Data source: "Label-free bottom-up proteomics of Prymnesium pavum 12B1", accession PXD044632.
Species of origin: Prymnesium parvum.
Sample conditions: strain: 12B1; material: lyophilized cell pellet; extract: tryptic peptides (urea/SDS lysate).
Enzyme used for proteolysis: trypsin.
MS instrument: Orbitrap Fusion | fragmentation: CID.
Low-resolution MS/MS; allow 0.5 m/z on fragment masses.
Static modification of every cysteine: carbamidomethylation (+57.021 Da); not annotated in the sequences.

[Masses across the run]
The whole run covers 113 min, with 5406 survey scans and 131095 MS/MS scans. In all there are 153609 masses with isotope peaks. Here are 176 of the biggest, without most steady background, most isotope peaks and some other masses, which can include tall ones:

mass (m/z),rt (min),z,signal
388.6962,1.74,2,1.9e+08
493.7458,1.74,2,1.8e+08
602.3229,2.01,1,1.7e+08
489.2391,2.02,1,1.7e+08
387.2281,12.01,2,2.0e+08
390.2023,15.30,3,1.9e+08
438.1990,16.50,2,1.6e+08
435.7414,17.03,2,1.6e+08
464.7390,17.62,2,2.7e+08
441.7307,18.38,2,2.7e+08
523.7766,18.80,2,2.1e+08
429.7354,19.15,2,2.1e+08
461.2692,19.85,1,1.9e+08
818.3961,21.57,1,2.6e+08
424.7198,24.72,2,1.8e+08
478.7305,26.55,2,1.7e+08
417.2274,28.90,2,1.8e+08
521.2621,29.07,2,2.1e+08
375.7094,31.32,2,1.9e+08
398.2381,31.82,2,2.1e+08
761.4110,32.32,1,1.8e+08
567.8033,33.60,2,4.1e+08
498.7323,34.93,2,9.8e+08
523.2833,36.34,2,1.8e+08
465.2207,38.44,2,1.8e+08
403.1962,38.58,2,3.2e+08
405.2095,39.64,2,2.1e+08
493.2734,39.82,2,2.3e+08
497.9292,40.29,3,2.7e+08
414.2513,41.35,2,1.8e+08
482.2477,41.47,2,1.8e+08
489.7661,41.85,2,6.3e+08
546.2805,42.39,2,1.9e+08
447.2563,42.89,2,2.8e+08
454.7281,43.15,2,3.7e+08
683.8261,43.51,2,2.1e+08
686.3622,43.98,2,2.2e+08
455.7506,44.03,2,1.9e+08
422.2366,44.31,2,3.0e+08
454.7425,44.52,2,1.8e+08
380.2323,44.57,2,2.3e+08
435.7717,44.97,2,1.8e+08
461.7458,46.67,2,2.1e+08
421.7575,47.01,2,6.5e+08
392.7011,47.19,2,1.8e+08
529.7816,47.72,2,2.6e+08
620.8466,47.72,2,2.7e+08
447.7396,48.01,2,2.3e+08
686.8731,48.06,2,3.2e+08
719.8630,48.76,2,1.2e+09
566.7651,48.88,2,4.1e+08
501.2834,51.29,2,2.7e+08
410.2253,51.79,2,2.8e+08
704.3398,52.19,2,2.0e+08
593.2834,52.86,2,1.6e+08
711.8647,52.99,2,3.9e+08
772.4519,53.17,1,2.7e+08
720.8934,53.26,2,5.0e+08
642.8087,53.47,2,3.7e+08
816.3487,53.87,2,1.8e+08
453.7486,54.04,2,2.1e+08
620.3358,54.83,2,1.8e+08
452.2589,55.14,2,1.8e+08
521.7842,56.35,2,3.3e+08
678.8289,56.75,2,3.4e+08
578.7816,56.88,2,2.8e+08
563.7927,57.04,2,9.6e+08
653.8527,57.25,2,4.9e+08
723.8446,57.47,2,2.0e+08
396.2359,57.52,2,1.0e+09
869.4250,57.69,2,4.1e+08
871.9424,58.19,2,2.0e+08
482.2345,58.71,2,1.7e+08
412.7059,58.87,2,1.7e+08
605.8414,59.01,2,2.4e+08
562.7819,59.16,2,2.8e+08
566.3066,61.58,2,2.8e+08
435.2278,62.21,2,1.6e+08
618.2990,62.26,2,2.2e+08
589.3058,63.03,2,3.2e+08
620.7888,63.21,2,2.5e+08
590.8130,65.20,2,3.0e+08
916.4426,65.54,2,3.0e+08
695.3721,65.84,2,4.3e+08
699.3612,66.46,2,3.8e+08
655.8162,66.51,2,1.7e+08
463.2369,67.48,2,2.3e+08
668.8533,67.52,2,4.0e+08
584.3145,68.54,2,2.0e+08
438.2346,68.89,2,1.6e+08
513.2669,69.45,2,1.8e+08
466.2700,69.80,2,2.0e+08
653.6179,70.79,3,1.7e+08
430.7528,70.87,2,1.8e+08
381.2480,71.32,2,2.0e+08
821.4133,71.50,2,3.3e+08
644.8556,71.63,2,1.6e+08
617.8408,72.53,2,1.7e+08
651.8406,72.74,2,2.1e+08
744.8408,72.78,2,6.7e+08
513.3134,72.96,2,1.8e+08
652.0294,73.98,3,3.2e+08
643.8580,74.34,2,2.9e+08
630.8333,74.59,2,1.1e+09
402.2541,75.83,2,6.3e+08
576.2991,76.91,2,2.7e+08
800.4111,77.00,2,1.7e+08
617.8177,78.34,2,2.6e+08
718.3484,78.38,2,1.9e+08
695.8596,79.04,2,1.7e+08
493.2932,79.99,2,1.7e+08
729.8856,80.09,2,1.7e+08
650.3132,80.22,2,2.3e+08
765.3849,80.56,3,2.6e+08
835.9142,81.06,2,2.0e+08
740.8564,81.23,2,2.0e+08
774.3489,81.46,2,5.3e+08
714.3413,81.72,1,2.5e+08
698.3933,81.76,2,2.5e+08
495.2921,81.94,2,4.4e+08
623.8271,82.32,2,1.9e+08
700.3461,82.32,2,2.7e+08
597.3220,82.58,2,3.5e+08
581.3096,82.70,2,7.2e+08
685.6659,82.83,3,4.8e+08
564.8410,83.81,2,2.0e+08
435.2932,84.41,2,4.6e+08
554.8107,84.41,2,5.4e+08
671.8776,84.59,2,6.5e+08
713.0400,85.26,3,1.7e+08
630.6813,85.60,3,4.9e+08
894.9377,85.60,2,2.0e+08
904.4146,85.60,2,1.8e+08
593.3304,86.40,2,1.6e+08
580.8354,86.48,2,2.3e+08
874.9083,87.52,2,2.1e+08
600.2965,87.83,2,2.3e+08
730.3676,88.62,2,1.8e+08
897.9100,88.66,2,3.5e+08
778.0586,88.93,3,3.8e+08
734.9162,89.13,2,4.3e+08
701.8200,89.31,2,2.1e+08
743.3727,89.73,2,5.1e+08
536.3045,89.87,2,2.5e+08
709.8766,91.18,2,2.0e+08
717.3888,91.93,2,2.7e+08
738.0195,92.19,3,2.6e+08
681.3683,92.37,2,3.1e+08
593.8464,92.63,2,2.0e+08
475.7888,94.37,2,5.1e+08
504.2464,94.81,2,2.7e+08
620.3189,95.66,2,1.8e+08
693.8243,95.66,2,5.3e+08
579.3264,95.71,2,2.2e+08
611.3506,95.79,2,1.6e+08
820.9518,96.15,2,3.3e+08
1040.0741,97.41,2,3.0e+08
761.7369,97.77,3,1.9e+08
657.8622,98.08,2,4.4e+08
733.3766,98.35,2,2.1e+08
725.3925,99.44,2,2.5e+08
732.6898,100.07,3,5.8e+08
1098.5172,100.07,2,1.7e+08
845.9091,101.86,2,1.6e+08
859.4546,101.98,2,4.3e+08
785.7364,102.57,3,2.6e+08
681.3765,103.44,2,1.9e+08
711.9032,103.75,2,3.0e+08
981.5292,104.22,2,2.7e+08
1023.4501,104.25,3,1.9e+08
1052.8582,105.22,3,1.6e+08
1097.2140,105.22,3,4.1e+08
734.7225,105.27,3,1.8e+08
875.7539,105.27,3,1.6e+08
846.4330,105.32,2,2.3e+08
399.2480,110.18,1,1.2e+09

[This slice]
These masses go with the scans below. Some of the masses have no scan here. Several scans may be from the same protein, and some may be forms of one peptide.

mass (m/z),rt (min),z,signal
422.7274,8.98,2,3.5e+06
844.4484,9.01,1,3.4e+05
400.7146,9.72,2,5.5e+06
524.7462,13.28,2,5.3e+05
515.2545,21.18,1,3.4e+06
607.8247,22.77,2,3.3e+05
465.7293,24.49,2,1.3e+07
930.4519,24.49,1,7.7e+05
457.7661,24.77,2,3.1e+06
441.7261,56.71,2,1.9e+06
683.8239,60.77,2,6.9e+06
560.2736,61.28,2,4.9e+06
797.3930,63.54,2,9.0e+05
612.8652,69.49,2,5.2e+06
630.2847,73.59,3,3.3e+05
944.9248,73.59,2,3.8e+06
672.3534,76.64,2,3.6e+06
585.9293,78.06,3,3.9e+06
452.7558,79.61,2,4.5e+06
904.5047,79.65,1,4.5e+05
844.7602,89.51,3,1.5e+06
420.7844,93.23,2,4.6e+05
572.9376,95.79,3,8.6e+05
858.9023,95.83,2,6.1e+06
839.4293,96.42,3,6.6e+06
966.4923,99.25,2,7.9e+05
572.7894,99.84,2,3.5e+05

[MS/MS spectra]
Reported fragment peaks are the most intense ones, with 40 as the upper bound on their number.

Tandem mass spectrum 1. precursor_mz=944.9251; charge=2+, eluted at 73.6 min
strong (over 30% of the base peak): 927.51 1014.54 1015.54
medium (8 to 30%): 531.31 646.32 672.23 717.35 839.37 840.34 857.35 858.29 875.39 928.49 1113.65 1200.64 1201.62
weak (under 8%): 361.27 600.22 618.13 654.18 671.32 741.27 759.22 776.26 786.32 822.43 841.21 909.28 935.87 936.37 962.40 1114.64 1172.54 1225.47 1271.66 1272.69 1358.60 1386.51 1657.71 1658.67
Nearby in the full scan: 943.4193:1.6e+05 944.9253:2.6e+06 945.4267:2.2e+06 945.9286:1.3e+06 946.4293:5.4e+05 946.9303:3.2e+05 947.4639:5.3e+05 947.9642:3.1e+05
Ions assigned: 361.27: y3 | 531.31: y5 | 646.32: y6 | 717.35: y7 | 927.51: y9 | 1014.54: y10 | 1113.65: y11 | 1200.64: y12 | 1271.66: y13 | 618.13: b6 | 776.26: b8 | 875.39: b9 | 962.40: b10 | 1172.54: b12 | 1358.60: b14 | 1657.71: b17 | 600.22: b6-H2O | 671.32: b7-H2O | 672.23: b7-NH3 | 759.22: b8-NH3 | 857.35: b9-H2O | 1225.47: b13-H2O | 935.87: p-H2O^2 | 928.49: y9+i | 1015.54: y10+i | 1114.64: y11+i | 1201.62: y12+i | 1272.69: y13+i | 1658.67: b17+i
Assignment: SADDNDASVSPLADGIEGR - very high

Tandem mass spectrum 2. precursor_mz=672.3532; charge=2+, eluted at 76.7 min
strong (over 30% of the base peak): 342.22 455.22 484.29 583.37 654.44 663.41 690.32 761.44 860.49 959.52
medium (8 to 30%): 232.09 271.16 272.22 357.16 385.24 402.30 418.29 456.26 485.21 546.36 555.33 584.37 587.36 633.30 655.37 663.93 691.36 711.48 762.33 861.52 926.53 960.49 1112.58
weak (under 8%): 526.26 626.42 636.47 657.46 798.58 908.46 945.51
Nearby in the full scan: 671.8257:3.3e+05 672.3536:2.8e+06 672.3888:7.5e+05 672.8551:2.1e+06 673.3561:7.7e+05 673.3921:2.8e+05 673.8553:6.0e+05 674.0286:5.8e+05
Ions assigned: 232.09: y2 | 418.29: y3 | 546.36: y4 | 633.30: y5 | 690.32: y6 | 761.44: y7 | 860.49: y8 | 959.52: y9 | 385.24: b4 | 484.29: b5 | 583.37: b6 | 654.44: b7 | 711.48: b8 | 798.58: b9 | 926.53: b10 | 1112.58: b11 | 636.47: b7-H2O | 908.46: b10-H2O | 357.16: a4 | 626.42: a7 | 663.41: p-H2O^2 | 485.21: b5+i | 584.37: b6+i | 655.37: b7+i | 691.36: y6+i | 762.33: y7+i | 861.52: y8+i | 960.49: y9+i
Assignment: VGDIVVAGSQWGR - very high

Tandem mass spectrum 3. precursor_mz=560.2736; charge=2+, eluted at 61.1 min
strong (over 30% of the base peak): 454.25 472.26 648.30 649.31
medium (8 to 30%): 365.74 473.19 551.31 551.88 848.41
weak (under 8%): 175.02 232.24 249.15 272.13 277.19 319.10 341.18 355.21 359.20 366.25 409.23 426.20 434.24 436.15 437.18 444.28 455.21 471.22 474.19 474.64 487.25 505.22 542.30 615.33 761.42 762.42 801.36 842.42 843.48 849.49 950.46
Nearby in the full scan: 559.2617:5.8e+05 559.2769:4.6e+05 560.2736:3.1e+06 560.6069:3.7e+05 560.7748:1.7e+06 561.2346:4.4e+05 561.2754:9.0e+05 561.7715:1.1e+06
Ions assigned: 232.24: y2 | 319.10: y3 | 648.30: y6 | 761.42: y7 | 848.41: y8 | 272.13: b3 | 359.20: b4 | 472.26: b5 | 801.36: b8 | 341.18: b4-H2O | 454.25: b5-H2O | 444.28: a5 | 455.21: b5-H2O+i | 473.19: b5+i | 649.31: y6+i | 762.42: y7+i | 849.49: y8+i
Assignment: GDVSLPTMSGR - very high

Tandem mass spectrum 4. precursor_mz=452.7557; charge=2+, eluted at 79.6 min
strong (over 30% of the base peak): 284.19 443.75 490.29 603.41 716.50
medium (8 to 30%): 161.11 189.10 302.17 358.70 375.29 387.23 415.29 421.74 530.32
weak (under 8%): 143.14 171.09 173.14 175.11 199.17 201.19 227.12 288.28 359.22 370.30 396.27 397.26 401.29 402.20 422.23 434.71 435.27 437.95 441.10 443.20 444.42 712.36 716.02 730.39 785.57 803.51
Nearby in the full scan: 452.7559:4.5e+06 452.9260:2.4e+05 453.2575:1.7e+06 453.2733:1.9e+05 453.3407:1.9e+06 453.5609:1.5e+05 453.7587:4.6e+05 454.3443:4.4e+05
Ions assigned: 175.11: y1 | 288.28: y2 | 375.29: y3 | 490.29: y4 | 603.41: y5 | 716.50: y6 | 358.70: y6^2 | 803.51: y7 | 402.20: y7^2 | 189.10: b2 | 302.17: b3 | 415.29: b4 | 530.32: b5 | 730.39: b7 | 171.09: b2-H2O | 284.19: b3-H2O | 397.26: b4-H2O | 161.11: a2 | 387.23: a4 | 443.75: p-H2O^2
Assignment: TSLLDSLR - very high

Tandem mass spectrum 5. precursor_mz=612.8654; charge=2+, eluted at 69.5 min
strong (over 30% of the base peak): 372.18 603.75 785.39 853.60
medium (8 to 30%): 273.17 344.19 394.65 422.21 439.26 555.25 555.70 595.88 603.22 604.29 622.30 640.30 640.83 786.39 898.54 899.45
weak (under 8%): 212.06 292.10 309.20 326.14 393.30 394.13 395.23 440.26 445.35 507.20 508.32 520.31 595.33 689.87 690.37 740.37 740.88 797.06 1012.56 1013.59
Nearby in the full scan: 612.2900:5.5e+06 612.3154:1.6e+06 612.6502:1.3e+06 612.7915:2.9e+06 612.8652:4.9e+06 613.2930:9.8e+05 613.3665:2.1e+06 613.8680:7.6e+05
Ions assigned: 445.35: y4 | 853.60: y8 | 273.17: b3 | 372.18: b4 | 344.19: a4 | 603.75: p-H2O^2
Assignment: ASNVPIVVAINK - high

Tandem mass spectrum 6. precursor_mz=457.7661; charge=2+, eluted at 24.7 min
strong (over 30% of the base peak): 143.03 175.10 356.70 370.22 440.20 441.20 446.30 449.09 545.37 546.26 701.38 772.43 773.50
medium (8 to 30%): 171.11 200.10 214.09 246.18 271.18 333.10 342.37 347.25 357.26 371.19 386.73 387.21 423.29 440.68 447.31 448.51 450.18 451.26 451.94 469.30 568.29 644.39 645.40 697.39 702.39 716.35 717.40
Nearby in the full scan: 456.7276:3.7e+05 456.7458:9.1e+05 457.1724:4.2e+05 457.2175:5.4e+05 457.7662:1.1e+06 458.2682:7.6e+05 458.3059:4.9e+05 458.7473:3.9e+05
Ions assigned: 347.25: y3 | 446.30: y4 | 545.37: y5 | 644.39: y6 | 701.38: y7 | 772.43: y8 | 386.73: y8^2 | 143.03: b2 | 214.09: b3 | 271.18: b4 | 370.22: b5 | 469.30: b6 | 568.29: b7 | 697.39: b8 | 200.10: y2-H2O | 449.09: p-H2O^2 | 371.19: b5+i | 447.31: y4+i | 546.26: y5+i | 702.39: y7+i | 773.50: y8+i
Assignment: AAAGVVVEAK - very high

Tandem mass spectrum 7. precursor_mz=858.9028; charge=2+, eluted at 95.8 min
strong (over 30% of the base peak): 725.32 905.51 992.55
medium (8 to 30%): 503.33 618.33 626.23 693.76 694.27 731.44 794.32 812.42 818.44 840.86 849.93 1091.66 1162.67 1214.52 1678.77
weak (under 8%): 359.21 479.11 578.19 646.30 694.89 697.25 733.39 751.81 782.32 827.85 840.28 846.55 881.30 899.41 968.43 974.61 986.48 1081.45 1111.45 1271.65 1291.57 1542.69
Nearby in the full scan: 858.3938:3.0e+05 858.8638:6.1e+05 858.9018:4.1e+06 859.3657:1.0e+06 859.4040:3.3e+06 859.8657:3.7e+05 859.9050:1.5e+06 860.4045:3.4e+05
Ions assigned: 359.21: y3 | 503.33: y5 | 618.33: y6 | 731.44: y7 | 818.44: y8 | 905.51: y9 | 992.55: y10 | 1091.66: y11 | 1162.67: y12 | 1291.57: y13 | 646.30: y13^2 | 626.23: b5 | 725.32: b6 | 812.42: b7 | 899.41: b8 | 986.48: b9 | 1214.52: b11 | 1271.65: b12 | 1542.69: b15 | 974.61: y10-H2O | 794.32: b7-H2O | 881.30: b8-H2O | 968.43: b9-H2O | 1081.45: b10-H2O | 697.25: a6 | 849.93: p-H2O^2
Assignment: FDYEAVSSSLDGSLAR - very high

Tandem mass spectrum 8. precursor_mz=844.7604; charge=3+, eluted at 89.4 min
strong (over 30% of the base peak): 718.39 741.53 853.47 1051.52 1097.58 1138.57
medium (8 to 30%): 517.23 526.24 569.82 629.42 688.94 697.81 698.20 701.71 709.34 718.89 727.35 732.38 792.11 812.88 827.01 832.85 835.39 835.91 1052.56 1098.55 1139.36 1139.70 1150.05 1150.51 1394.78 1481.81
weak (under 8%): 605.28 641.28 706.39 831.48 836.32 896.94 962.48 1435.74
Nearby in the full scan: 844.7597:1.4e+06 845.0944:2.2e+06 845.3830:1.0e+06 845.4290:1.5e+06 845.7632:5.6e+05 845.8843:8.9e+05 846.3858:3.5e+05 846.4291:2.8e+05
Ions assigned: 605.28: y6 | 706.39: y7 | 1051.52: y10 | 526.24: y10^2 | 1138.57: y11 | 569.82: y11^2 | 1435.74: y14 | 718.39: y14^2 | 792.11: y15^2 | 896.94: y17^2 | 641.28: b6 | 1097.58: b10 | 1394.78: b13 | 697.81: b13^2 | 1481.81: b14 | 741.53: b14^2 | 1150.51: b22^2 | 709.34: y14-H2O^2 | 688.94: b13-H2O^2 | 732.38: b14-H2O^2 | 835.39: y8-H2O or b8-H2O | 853.47: y8 or b8 | 1052.56: y10+i | 1098.55: b10+i
Assignment: AYPAHTVLPFPSLSPTM(+15.99)TSGNISK - low; AYPAHTVLPFPSLSP(+15.99)TMTSGNISK - very low
The fragments leave the site open.

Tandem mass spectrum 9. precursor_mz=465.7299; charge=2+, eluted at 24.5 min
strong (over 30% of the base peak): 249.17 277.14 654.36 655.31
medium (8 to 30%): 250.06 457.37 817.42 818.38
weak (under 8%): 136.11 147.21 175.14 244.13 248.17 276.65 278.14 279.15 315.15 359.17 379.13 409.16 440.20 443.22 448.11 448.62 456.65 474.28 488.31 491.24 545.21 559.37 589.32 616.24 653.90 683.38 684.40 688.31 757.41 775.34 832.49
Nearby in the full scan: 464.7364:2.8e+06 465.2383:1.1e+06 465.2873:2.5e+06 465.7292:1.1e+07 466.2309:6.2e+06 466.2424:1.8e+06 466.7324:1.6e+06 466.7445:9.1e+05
Ions assigned: 248.17: y2 | 491.24: y4 | 654.36: y5 | 817.42: y6 | 277.14: b2 | 440.20: b3 | 683.38: b5 | 249.17: a2 | 456.65: p-H2O^2 | 136.11: Imm-Y | 655.31: y5+i | 684.40: b5+i | 818.38: y6+i
Assignment: IYYNETK - very high

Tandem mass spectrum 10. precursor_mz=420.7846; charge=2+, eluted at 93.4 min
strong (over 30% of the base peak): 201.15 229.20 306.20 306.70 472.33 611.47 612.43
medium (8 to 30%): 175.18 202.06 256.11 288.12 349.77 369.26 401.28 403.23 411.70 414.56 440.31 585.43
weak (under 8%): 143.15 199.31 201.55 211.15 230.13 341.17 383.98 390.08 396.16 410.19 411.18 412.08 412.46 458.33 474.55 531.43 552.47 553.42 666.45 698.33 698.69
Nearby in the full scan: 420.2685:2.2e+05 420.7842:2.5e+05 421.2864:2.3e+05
Ions assigned: 175.18: y1 | 288.12: y2 | 401.28: y3 | 472.33: y4 | 585.43: y5 | 349.77: y6^2 | 143.15: b2 | 256.11: b3 | 369.26: b4 | 440.31: b5 | 553.42: b6 | 666.45: b7 | 411.70: p-H2O^2
Assignment: AALLALLR - very high

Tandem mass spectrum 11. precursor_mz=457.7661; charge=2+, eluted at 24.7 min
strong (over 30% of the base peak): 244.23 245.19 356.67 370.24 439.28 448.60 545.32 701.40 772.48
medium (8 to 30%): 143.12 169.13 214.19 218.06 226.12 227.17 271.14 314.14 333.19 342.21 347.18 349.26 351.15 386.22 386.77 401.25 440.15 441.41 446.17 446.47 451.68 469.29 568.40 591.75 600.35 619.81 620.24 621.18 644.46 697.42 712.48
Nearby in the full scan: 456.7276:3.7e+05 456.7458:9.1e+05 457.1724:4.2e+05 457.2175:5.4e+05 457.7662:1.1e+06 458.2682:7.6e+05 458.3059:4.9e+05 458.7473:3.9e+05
The same precursor as scan 6 and at about the same time. Recurring here: scan 6's b8, y3, y4, y5, y6, y7, y8 and y8^2.
Ions assigned: 218.06: y2 | 347.18: y3 | 446.17: y4 | 545.32: y5 | 644.46: y6 | 701.40: y7 | 772.48: y8 | 386.77: y8^2 | 143.12: b2 | 214.19: b3 | 271.14: b4 | 370.24: b5 | 469.29: b6 | 568.40: b7 | 697.42: b8 | 342.21: a5 or y7-H2O^2 | 448.60: p-H2O^2
Assignment: AAAGVVVEAK - very high

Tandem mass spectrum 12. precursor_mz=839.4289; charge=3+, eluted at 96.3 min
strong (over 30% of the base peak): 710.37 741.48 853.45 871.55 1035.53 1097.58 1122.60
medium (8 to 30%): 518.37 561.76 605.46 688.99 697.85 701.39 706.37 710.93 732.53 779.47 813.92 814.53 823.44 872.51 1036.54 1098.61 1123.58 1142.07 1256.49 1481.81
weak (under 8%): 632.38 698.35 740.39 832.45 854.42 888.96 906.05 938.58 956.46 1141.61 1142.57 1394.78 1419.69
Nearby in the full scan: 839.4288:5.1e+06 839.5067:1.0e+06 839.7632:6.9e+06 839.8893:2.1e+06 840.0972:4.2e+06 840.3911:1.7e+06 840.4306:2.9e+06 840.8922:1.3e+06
Ions assigned: 518.37: y5 | 605.46: y6 | 706.37: y7 | 1035.53: y10 | 1122.60: y11 | 561.76: y11^2 | 1419.69: y14 | 710.37: y14^2 | 832.45: y16^2 | 888.96: y17^2 | 1141.61: y22^2 | 740.39: b7 | 853.45: b8 | 1097.58: b10 | 1394.78: b13 | 697.85: b13^2 | 1481.81: b14 | 741.48: b14^2 | 906.05: b17^2 | 956.46: b18^2 | 701.39: y14-H2O^2 | 823.44: y16-H2O^2 | 632.38: b12-H2O^2 | 688.99: b13-H2O^2 | 732.53: b14-H2O^2 | 854.42: b8+i | 1036.54: y10+i | 1098.61: b10+i | 1123.58: y11+i
Assignment: AYPAHTVLPFPSLSPTMTSGNISK - high

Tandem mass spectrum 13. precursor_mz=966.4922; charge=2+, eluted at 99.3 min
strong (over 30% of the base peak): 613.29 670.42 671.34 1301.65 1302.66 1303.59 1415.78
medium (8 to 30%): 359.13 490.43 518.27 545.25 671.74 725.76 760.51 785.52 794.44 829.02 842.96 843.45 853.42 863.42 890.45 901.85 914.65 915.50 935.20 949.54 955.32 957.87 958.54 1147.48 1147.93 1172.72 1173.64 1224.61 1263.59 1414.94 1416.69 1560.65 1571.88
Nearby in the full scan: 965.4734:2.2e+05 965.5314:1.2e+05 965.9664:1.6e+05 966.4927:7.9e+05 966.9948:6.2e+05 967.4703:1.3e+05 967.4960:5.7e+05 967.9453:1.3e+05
Ions assigned: 670.42: y6 | 785.52: y7 | 914.65: y8 | 1172.72: y10 | 1301.65: y11 | 1414.94: y12 | 518.27: b5 | 760.51: b7 | 1147.48: b10 | 613.29: b6-H2O | 490.43: a5 | 957.87: p-H2O^2
Assignment: TM(+15.99)LGVIEEEEDPSLLIK - high

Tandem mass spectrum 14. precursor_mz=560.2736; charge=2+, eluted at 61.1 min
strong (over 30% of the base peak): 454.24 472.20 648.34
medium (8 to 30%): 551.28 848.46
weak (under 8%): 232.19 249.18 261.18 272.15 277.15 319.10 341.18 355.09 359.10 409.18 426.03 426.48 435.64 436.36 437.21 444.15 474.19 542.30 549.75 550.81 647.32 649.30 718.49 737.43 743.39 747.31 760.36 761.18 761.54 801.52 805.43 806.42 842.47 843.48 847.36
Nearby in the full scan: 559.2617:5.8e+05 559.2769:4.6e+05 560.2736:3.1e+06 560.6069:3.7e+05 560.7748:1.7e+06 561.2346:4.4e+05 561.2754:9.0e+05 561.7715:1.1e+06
The same precursor as scan 3 and at about the same time. Shared peaks include that scan's b3, b4, b5, b8, y3, y6, y7 and y8.
Ions assigned: 319.10: y3 | 648.34: y6 | 761.54: y7 | 848.46: y8 | 272.15: b3 | 359.10: b4 | 472.20: b5 | 801.52: b8 | 743.39: y7-H2O | 341.18: b4-H2O | 454.24: b5-H2O | 649.30: y6+i
Assignment: GDVSLPTMSGR - very high

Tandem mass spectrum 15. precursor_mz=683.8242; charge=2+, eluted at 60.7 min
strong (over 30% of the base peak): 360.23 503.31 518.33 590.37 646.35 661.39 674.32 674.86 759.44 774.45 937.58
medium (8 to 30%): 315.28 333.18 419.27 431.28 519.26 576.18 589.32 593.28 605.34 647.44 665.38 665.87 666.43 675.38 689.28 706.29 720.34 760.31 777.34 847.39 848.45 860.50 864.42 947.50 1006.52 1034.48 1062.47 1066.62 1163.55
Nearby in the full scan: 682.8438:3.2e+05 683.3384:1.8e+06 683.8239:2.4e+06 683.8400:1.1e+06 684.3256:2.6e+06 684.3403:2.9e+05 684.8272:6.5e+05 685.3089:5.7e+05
Ions assigned: 333.18: y3 | 503.31: y5 | 590.37: y6 | 661.39: y7 | 774.45: y8 | 937.58: y9 | 1066.62: y10 | 593.28: b5 | 706.29: b6 | 777.34: b7 | 864.42: b8 | 1034.48: b10 | 1163.55: b11 | 315.28: y3-H2O | 589.32: y11-H2O^2 | 576.18: b5-NH3 | 689.28: b6-NH3 | 759.44: b7-H2O | 847.39: b8-NH3 | 1006.52: a10 | 674.86: p-H2O^2
Assignment: GNEEYLASGIEGK - very high

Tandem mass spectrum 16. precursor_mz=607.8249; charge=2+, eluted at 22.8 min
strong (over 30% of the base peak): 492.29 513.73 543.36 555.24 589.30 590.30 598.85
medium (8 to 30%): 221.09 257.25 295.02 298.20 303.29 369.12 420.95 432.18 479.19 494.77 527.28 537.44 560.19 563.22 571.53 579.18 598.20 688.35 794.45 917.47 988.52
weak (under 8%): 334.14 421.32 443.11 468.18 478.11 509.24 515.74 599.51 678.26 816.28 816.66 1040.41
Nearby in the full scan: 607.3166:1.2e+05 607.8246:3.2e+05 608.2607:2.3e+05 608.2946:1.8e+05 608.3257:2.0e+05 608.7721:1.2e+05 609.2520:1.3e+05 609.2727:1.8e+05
Ions assigned: 303.29: y2 | 432.18: y3 | 560.19: y4 | 688.35: y5 | 816.28: y6 | 917.47: y7 | 988.52: y8 | 494.77: y8^2 | 298.20: b3 | 527.28: b5 | 1040.41: b9 | 509.24: b5-H2O | 598.85: p-H2O^2
Assignment: LLATQQQEQR - very high

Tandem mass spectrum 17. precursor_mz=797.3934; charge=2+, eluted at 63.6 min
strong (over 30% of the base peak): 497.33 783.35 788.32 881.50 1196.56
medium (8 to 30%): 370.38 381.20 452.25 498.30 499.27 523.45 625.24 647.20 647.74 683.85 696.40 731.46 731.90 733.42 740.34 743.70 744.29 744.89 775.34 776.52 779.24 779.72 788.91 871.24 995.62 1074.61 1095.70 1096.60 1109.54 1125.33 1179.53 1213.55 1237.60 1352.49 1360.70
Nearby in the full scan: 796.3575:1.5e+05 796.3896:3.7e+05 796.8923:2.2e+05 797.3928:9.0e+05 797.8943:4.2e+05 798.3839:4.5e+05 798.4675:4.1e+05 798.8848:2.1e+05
Ions assigned: 381.20: y3 | 452.25: y4 | 881.50: y9 | 995.62: y10 | 1109.54: y11 | 1196.56: y12 | 683.85: y14^2 | 740.34: y15^2 | 1213.55: b14 | 1360.70: b15 | 1179.53: y12-NH3 | 696.40: b8-NH3 | 783.35: b9-NH3 | 788.32: p-H2O^2
Assignment: GGIGLSNNSPSSAAFSK - very high

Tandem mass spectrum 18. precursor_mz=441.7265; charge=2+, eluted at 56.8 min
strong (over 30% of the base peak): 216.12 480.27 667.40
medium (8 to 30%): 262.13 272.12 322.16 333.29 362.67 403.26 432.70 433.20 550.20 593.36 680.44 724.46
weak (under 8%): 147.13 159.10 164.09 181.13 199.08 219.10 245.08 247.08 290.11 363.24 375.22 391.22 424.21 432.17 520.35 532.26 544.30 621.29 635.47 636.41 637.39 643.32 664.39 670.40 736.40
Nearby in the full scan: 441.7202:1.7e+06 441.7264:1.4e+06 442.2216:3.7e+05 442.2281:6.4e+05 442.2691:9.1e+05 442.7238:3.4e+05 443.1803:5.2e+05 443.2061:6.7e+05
Ions assigned: 333.29: y3 | 480.27: y4 | 593.36: y5 | 724.46: y6 | 362.67: y6^2 | 159.10: b2 | 290.11: b3 | 403.26: b4 | 550.20: b5 | 621.29: b6 | 245.08: y2-NH3 | 272.12: b3-H2O | 532.26: b5-H2O | 375.22: a4 | 262.13: y2 or a3 | 432.70: p-H2O^2
Assignment: ASMLFASR - very high

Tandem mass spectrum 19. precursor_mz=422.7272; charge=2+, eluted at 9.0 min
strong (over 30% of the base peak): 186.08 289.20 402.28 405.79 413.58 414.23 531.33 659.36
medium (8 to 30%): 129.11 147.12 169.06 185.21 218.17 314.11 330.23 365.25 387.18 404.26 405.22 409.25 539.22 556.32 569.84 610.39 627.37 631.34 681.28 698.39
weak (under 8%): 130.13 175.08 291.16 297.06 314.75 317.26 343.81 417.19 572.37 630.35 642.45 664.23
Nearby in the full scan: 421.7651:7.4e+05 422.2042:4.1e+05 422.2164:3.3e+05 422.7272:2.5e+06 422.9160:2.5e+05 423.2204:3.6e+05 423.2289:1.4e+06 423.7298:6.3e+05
Ions assigned: 147.12: y1 | 218.17: y2 | 289.20: y3 | 402.28: y4 | 531.33: y5 | 659.36: y6 | 330.23: y6^2 | 387.18: y7^2 | 186.08: b2 | 314.11: b3 | 556.32: b5 | 627.37: b6 | 698.39: b7 | 129.11: y1-H2O | 642.45: y6-NH3 | 169.06: b2-NH3 | 297.06: b3-NH3 | 539.22: b5-NH3 | 610.39: b6-NH3 | 681.28: b7-NH3 | 413.58: p-H2O^2
Assignment: ANQELAAK - very high

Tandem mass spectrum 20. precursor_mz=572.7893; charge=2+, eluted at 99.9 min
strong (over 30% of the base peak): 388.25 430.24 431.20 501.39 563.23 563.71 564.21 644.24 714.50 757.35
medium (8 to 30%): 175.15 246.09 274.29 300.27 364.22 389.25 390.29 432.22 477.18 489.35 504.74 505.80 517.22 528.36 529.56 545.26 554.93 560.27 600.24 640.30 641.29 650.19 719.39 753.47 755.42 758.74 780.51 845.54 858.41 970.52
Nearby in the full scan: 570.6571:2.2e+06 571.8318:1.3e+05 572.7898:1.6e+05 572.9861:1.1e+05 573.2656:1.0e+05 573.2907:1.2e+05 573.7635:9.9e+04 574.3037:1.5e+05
Ions assigned: none made
Assignment: no reliable match

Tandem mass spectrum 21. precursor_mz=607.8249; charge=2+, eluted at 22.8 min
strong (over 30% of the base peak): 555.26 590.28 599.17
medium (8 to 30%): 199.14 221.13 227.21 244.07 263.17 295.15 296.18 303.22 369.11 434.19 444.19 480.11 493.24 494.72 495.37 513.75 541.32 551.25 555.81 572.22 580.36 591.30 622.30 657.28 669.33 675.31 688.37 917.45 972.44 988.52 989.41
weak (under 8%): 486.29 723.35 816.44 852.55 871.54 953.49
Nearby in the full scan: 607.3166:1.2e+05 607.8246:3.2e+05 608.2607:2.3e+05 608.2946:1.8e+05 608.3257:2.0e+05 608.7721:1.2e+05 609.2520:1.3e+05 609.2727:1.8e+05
The same precursor as scan 16 and at about the same time. Shared peaks include that scan's y2, y5, y6, y7, y8 and y8^2.
Ions assigned: 303.22: y2 | 688.37: y5 | 816.44: y6 | 917.45: y7 | 988.52: y8 | 494.72: y8^2 | 551.25: y9^2 | 227.21: b2 | 199.14: a2 | 599.17: p-H2O^2 | 989.41: y8+i
Assignment: LLATQQQEQR - very high

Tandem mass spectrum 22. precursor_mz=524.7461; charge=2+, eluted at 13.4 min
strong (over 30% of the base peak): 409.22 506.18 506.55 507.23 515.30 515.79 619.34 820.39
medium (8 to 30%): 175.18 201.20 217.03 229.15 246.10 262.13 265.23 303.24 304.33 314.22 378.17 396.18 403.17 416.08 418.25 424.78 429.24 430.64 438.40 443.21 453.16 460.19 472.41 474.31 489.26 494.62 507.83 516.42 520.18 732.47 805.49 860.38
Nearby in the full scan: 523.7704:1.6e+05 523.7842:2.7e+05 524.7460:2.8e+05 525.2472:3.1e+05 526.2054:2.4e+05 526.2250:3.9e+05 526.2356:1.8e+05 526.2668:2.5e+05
Ions assigned: 175.18: y1 | 246.10: y2 | 418.25: y4 | 489.26: y5 | 820.39: y8 | 229.15: b2 | 201.20: a2 | 515.79: p-H2O^2
Assignment: VEDDTAATAR - moderate

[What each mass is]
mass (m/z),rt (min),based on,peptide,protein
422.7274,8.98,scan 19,ANQELAAK,NADP-dependent oxidoreductase domain-containing protein (A0AB34IE80)
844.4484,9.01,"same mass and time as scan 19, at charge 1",ANQELAAK,NADP-dependent oxidoreductase domain-containing protein (A0AB34IE80)
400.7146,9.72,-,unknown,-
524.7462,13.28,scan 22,VEDDTAATAR (uncertain),"Translation initiation factor IF-2, chloroplastic (A0AB34IRM9), if the peptide is right"
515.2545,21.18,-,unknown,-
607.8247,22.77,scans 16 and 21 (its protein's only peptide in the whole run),LLATQQQEQR,LisH domain-containing protein (A0AB34K9Y6) (rests on one peptide)
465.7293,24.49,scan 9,IYYNETK,Lipoyl-binding domain-containing protein (A0AB34J1H3)
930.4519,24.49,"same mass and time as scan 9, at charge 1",IYYNETK,Lipoyl-binding domain-containing protein (A0AB34J1H3)
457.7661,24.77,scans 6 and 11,AAAGVVVEAK,"Translation initiation factor IF-2, chloroplastic (A0AB34IRM9)"
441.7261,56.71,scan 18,ASMLFASR,"Translation initiation factor IF-2, chloroplastic (A0AB34IRM9)"
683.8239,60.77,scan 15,GNEEYLASGIEGK,NADP-dependent oxidoreductase domain-containing protein (A0AB34IE80)
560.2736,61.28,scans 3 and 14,GDVSLPTMSGR,Lipoyl-binding domain-containing protein (A0AB34J1H3)
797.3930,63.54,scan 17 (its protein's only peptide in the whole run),GGIGLSNNSPSSAAFSK,SAM domain-containing protein (A0AB34JUK3) (rests on one peptide)
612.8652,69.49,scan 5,ASNVPIVVAINK,"Translation initiation factor IF-2, chloroplastic (A0AB34IRM9)"
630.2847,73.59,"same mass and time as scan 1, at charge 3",SADDNDASVSPLADGIEGR,"Translation initiation factor IF-2, chloroplastic (A0AB34IRM9)"
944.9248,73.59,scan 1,SADDNDASVSPLADGIEGR,"Translation initiation factor IF-2, chloroplastic (A0AB34IRM9)"
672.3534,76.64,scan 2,VGDIVVAGSQWGR,"Translation initiation factor IF-2, chloroplastic (A0AB34IRM9)"
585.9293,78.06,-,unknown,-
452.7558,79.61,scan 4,TSLLDSLR,"Translation initiation factor IF-2, chloroplastic (A0AB34IRM9)"
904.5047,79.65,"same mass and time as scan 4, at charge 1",TSLLDSLR,"Translation initiation factor IF-2, chloroplastic (A0AB34IRM9)"
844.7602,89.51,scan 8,AYPAHTVLPFPSLSPTM(+15.99)TSGNISK (site uncertain),Lipoyl-binding domain-containing protein (A0AB34J1H3)
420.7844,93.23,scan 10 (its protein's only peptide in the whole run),AALLALLR,RING-type domain-containing protein (A0AB34IHM7) (rests on one peptide)
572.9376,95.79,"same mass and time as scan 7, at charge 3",FDYEAVSSSLDGSLAR,NADP-dependent oxidoreductase domain-containing protein (A0AB34IE80)
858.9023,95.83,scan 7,FDYEAVSSSLDGSLAR,NADP-dependent oxidoreductase domain-containing protein (A0AB34IE80)
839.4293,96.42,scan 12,AYPAHTVLPFPSLSPTMTSGNISK,Lipoyl-binding domain-containing protein (A0AB34J1H3)
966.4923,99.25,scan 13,TM(+15.99)LGVIEEEEDPSLLIK,"Translation initiation factor IF-2, chloroplastic (A0AB34IRM9)"
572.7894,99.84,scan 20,unknown,-

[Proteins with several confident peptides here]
- Scans 1, 2, 4, 5, 6, 11, 13 and 18: 7 peptides of Translation initiation factor IF-2, chloroplastic (AB1Y20_008484, A0AB34IRM9). These scans cover residues 106-124, 268-284, 300-307, 386-397, 462-471, 491-503 and 564-571 of its 810 residues. Scan 22 may belong here too.
- Scans 3, 8, 9, 12 and 14: 3 peptides of Lipoyl-binding domain-containing protein (AB1Y20_006691, A0AB34J1H3). These scans cover residues 17-40 and 156-173 of its 178 residues.
- Scans 7, 15 and 19: 3 peptides of NADP-dependent oxidoreductase domain-containing protein (AB1Y20_016454, A0AB34IE80). These scans cover residues 102-117, 242-249 and 323-335 of its 338 residues.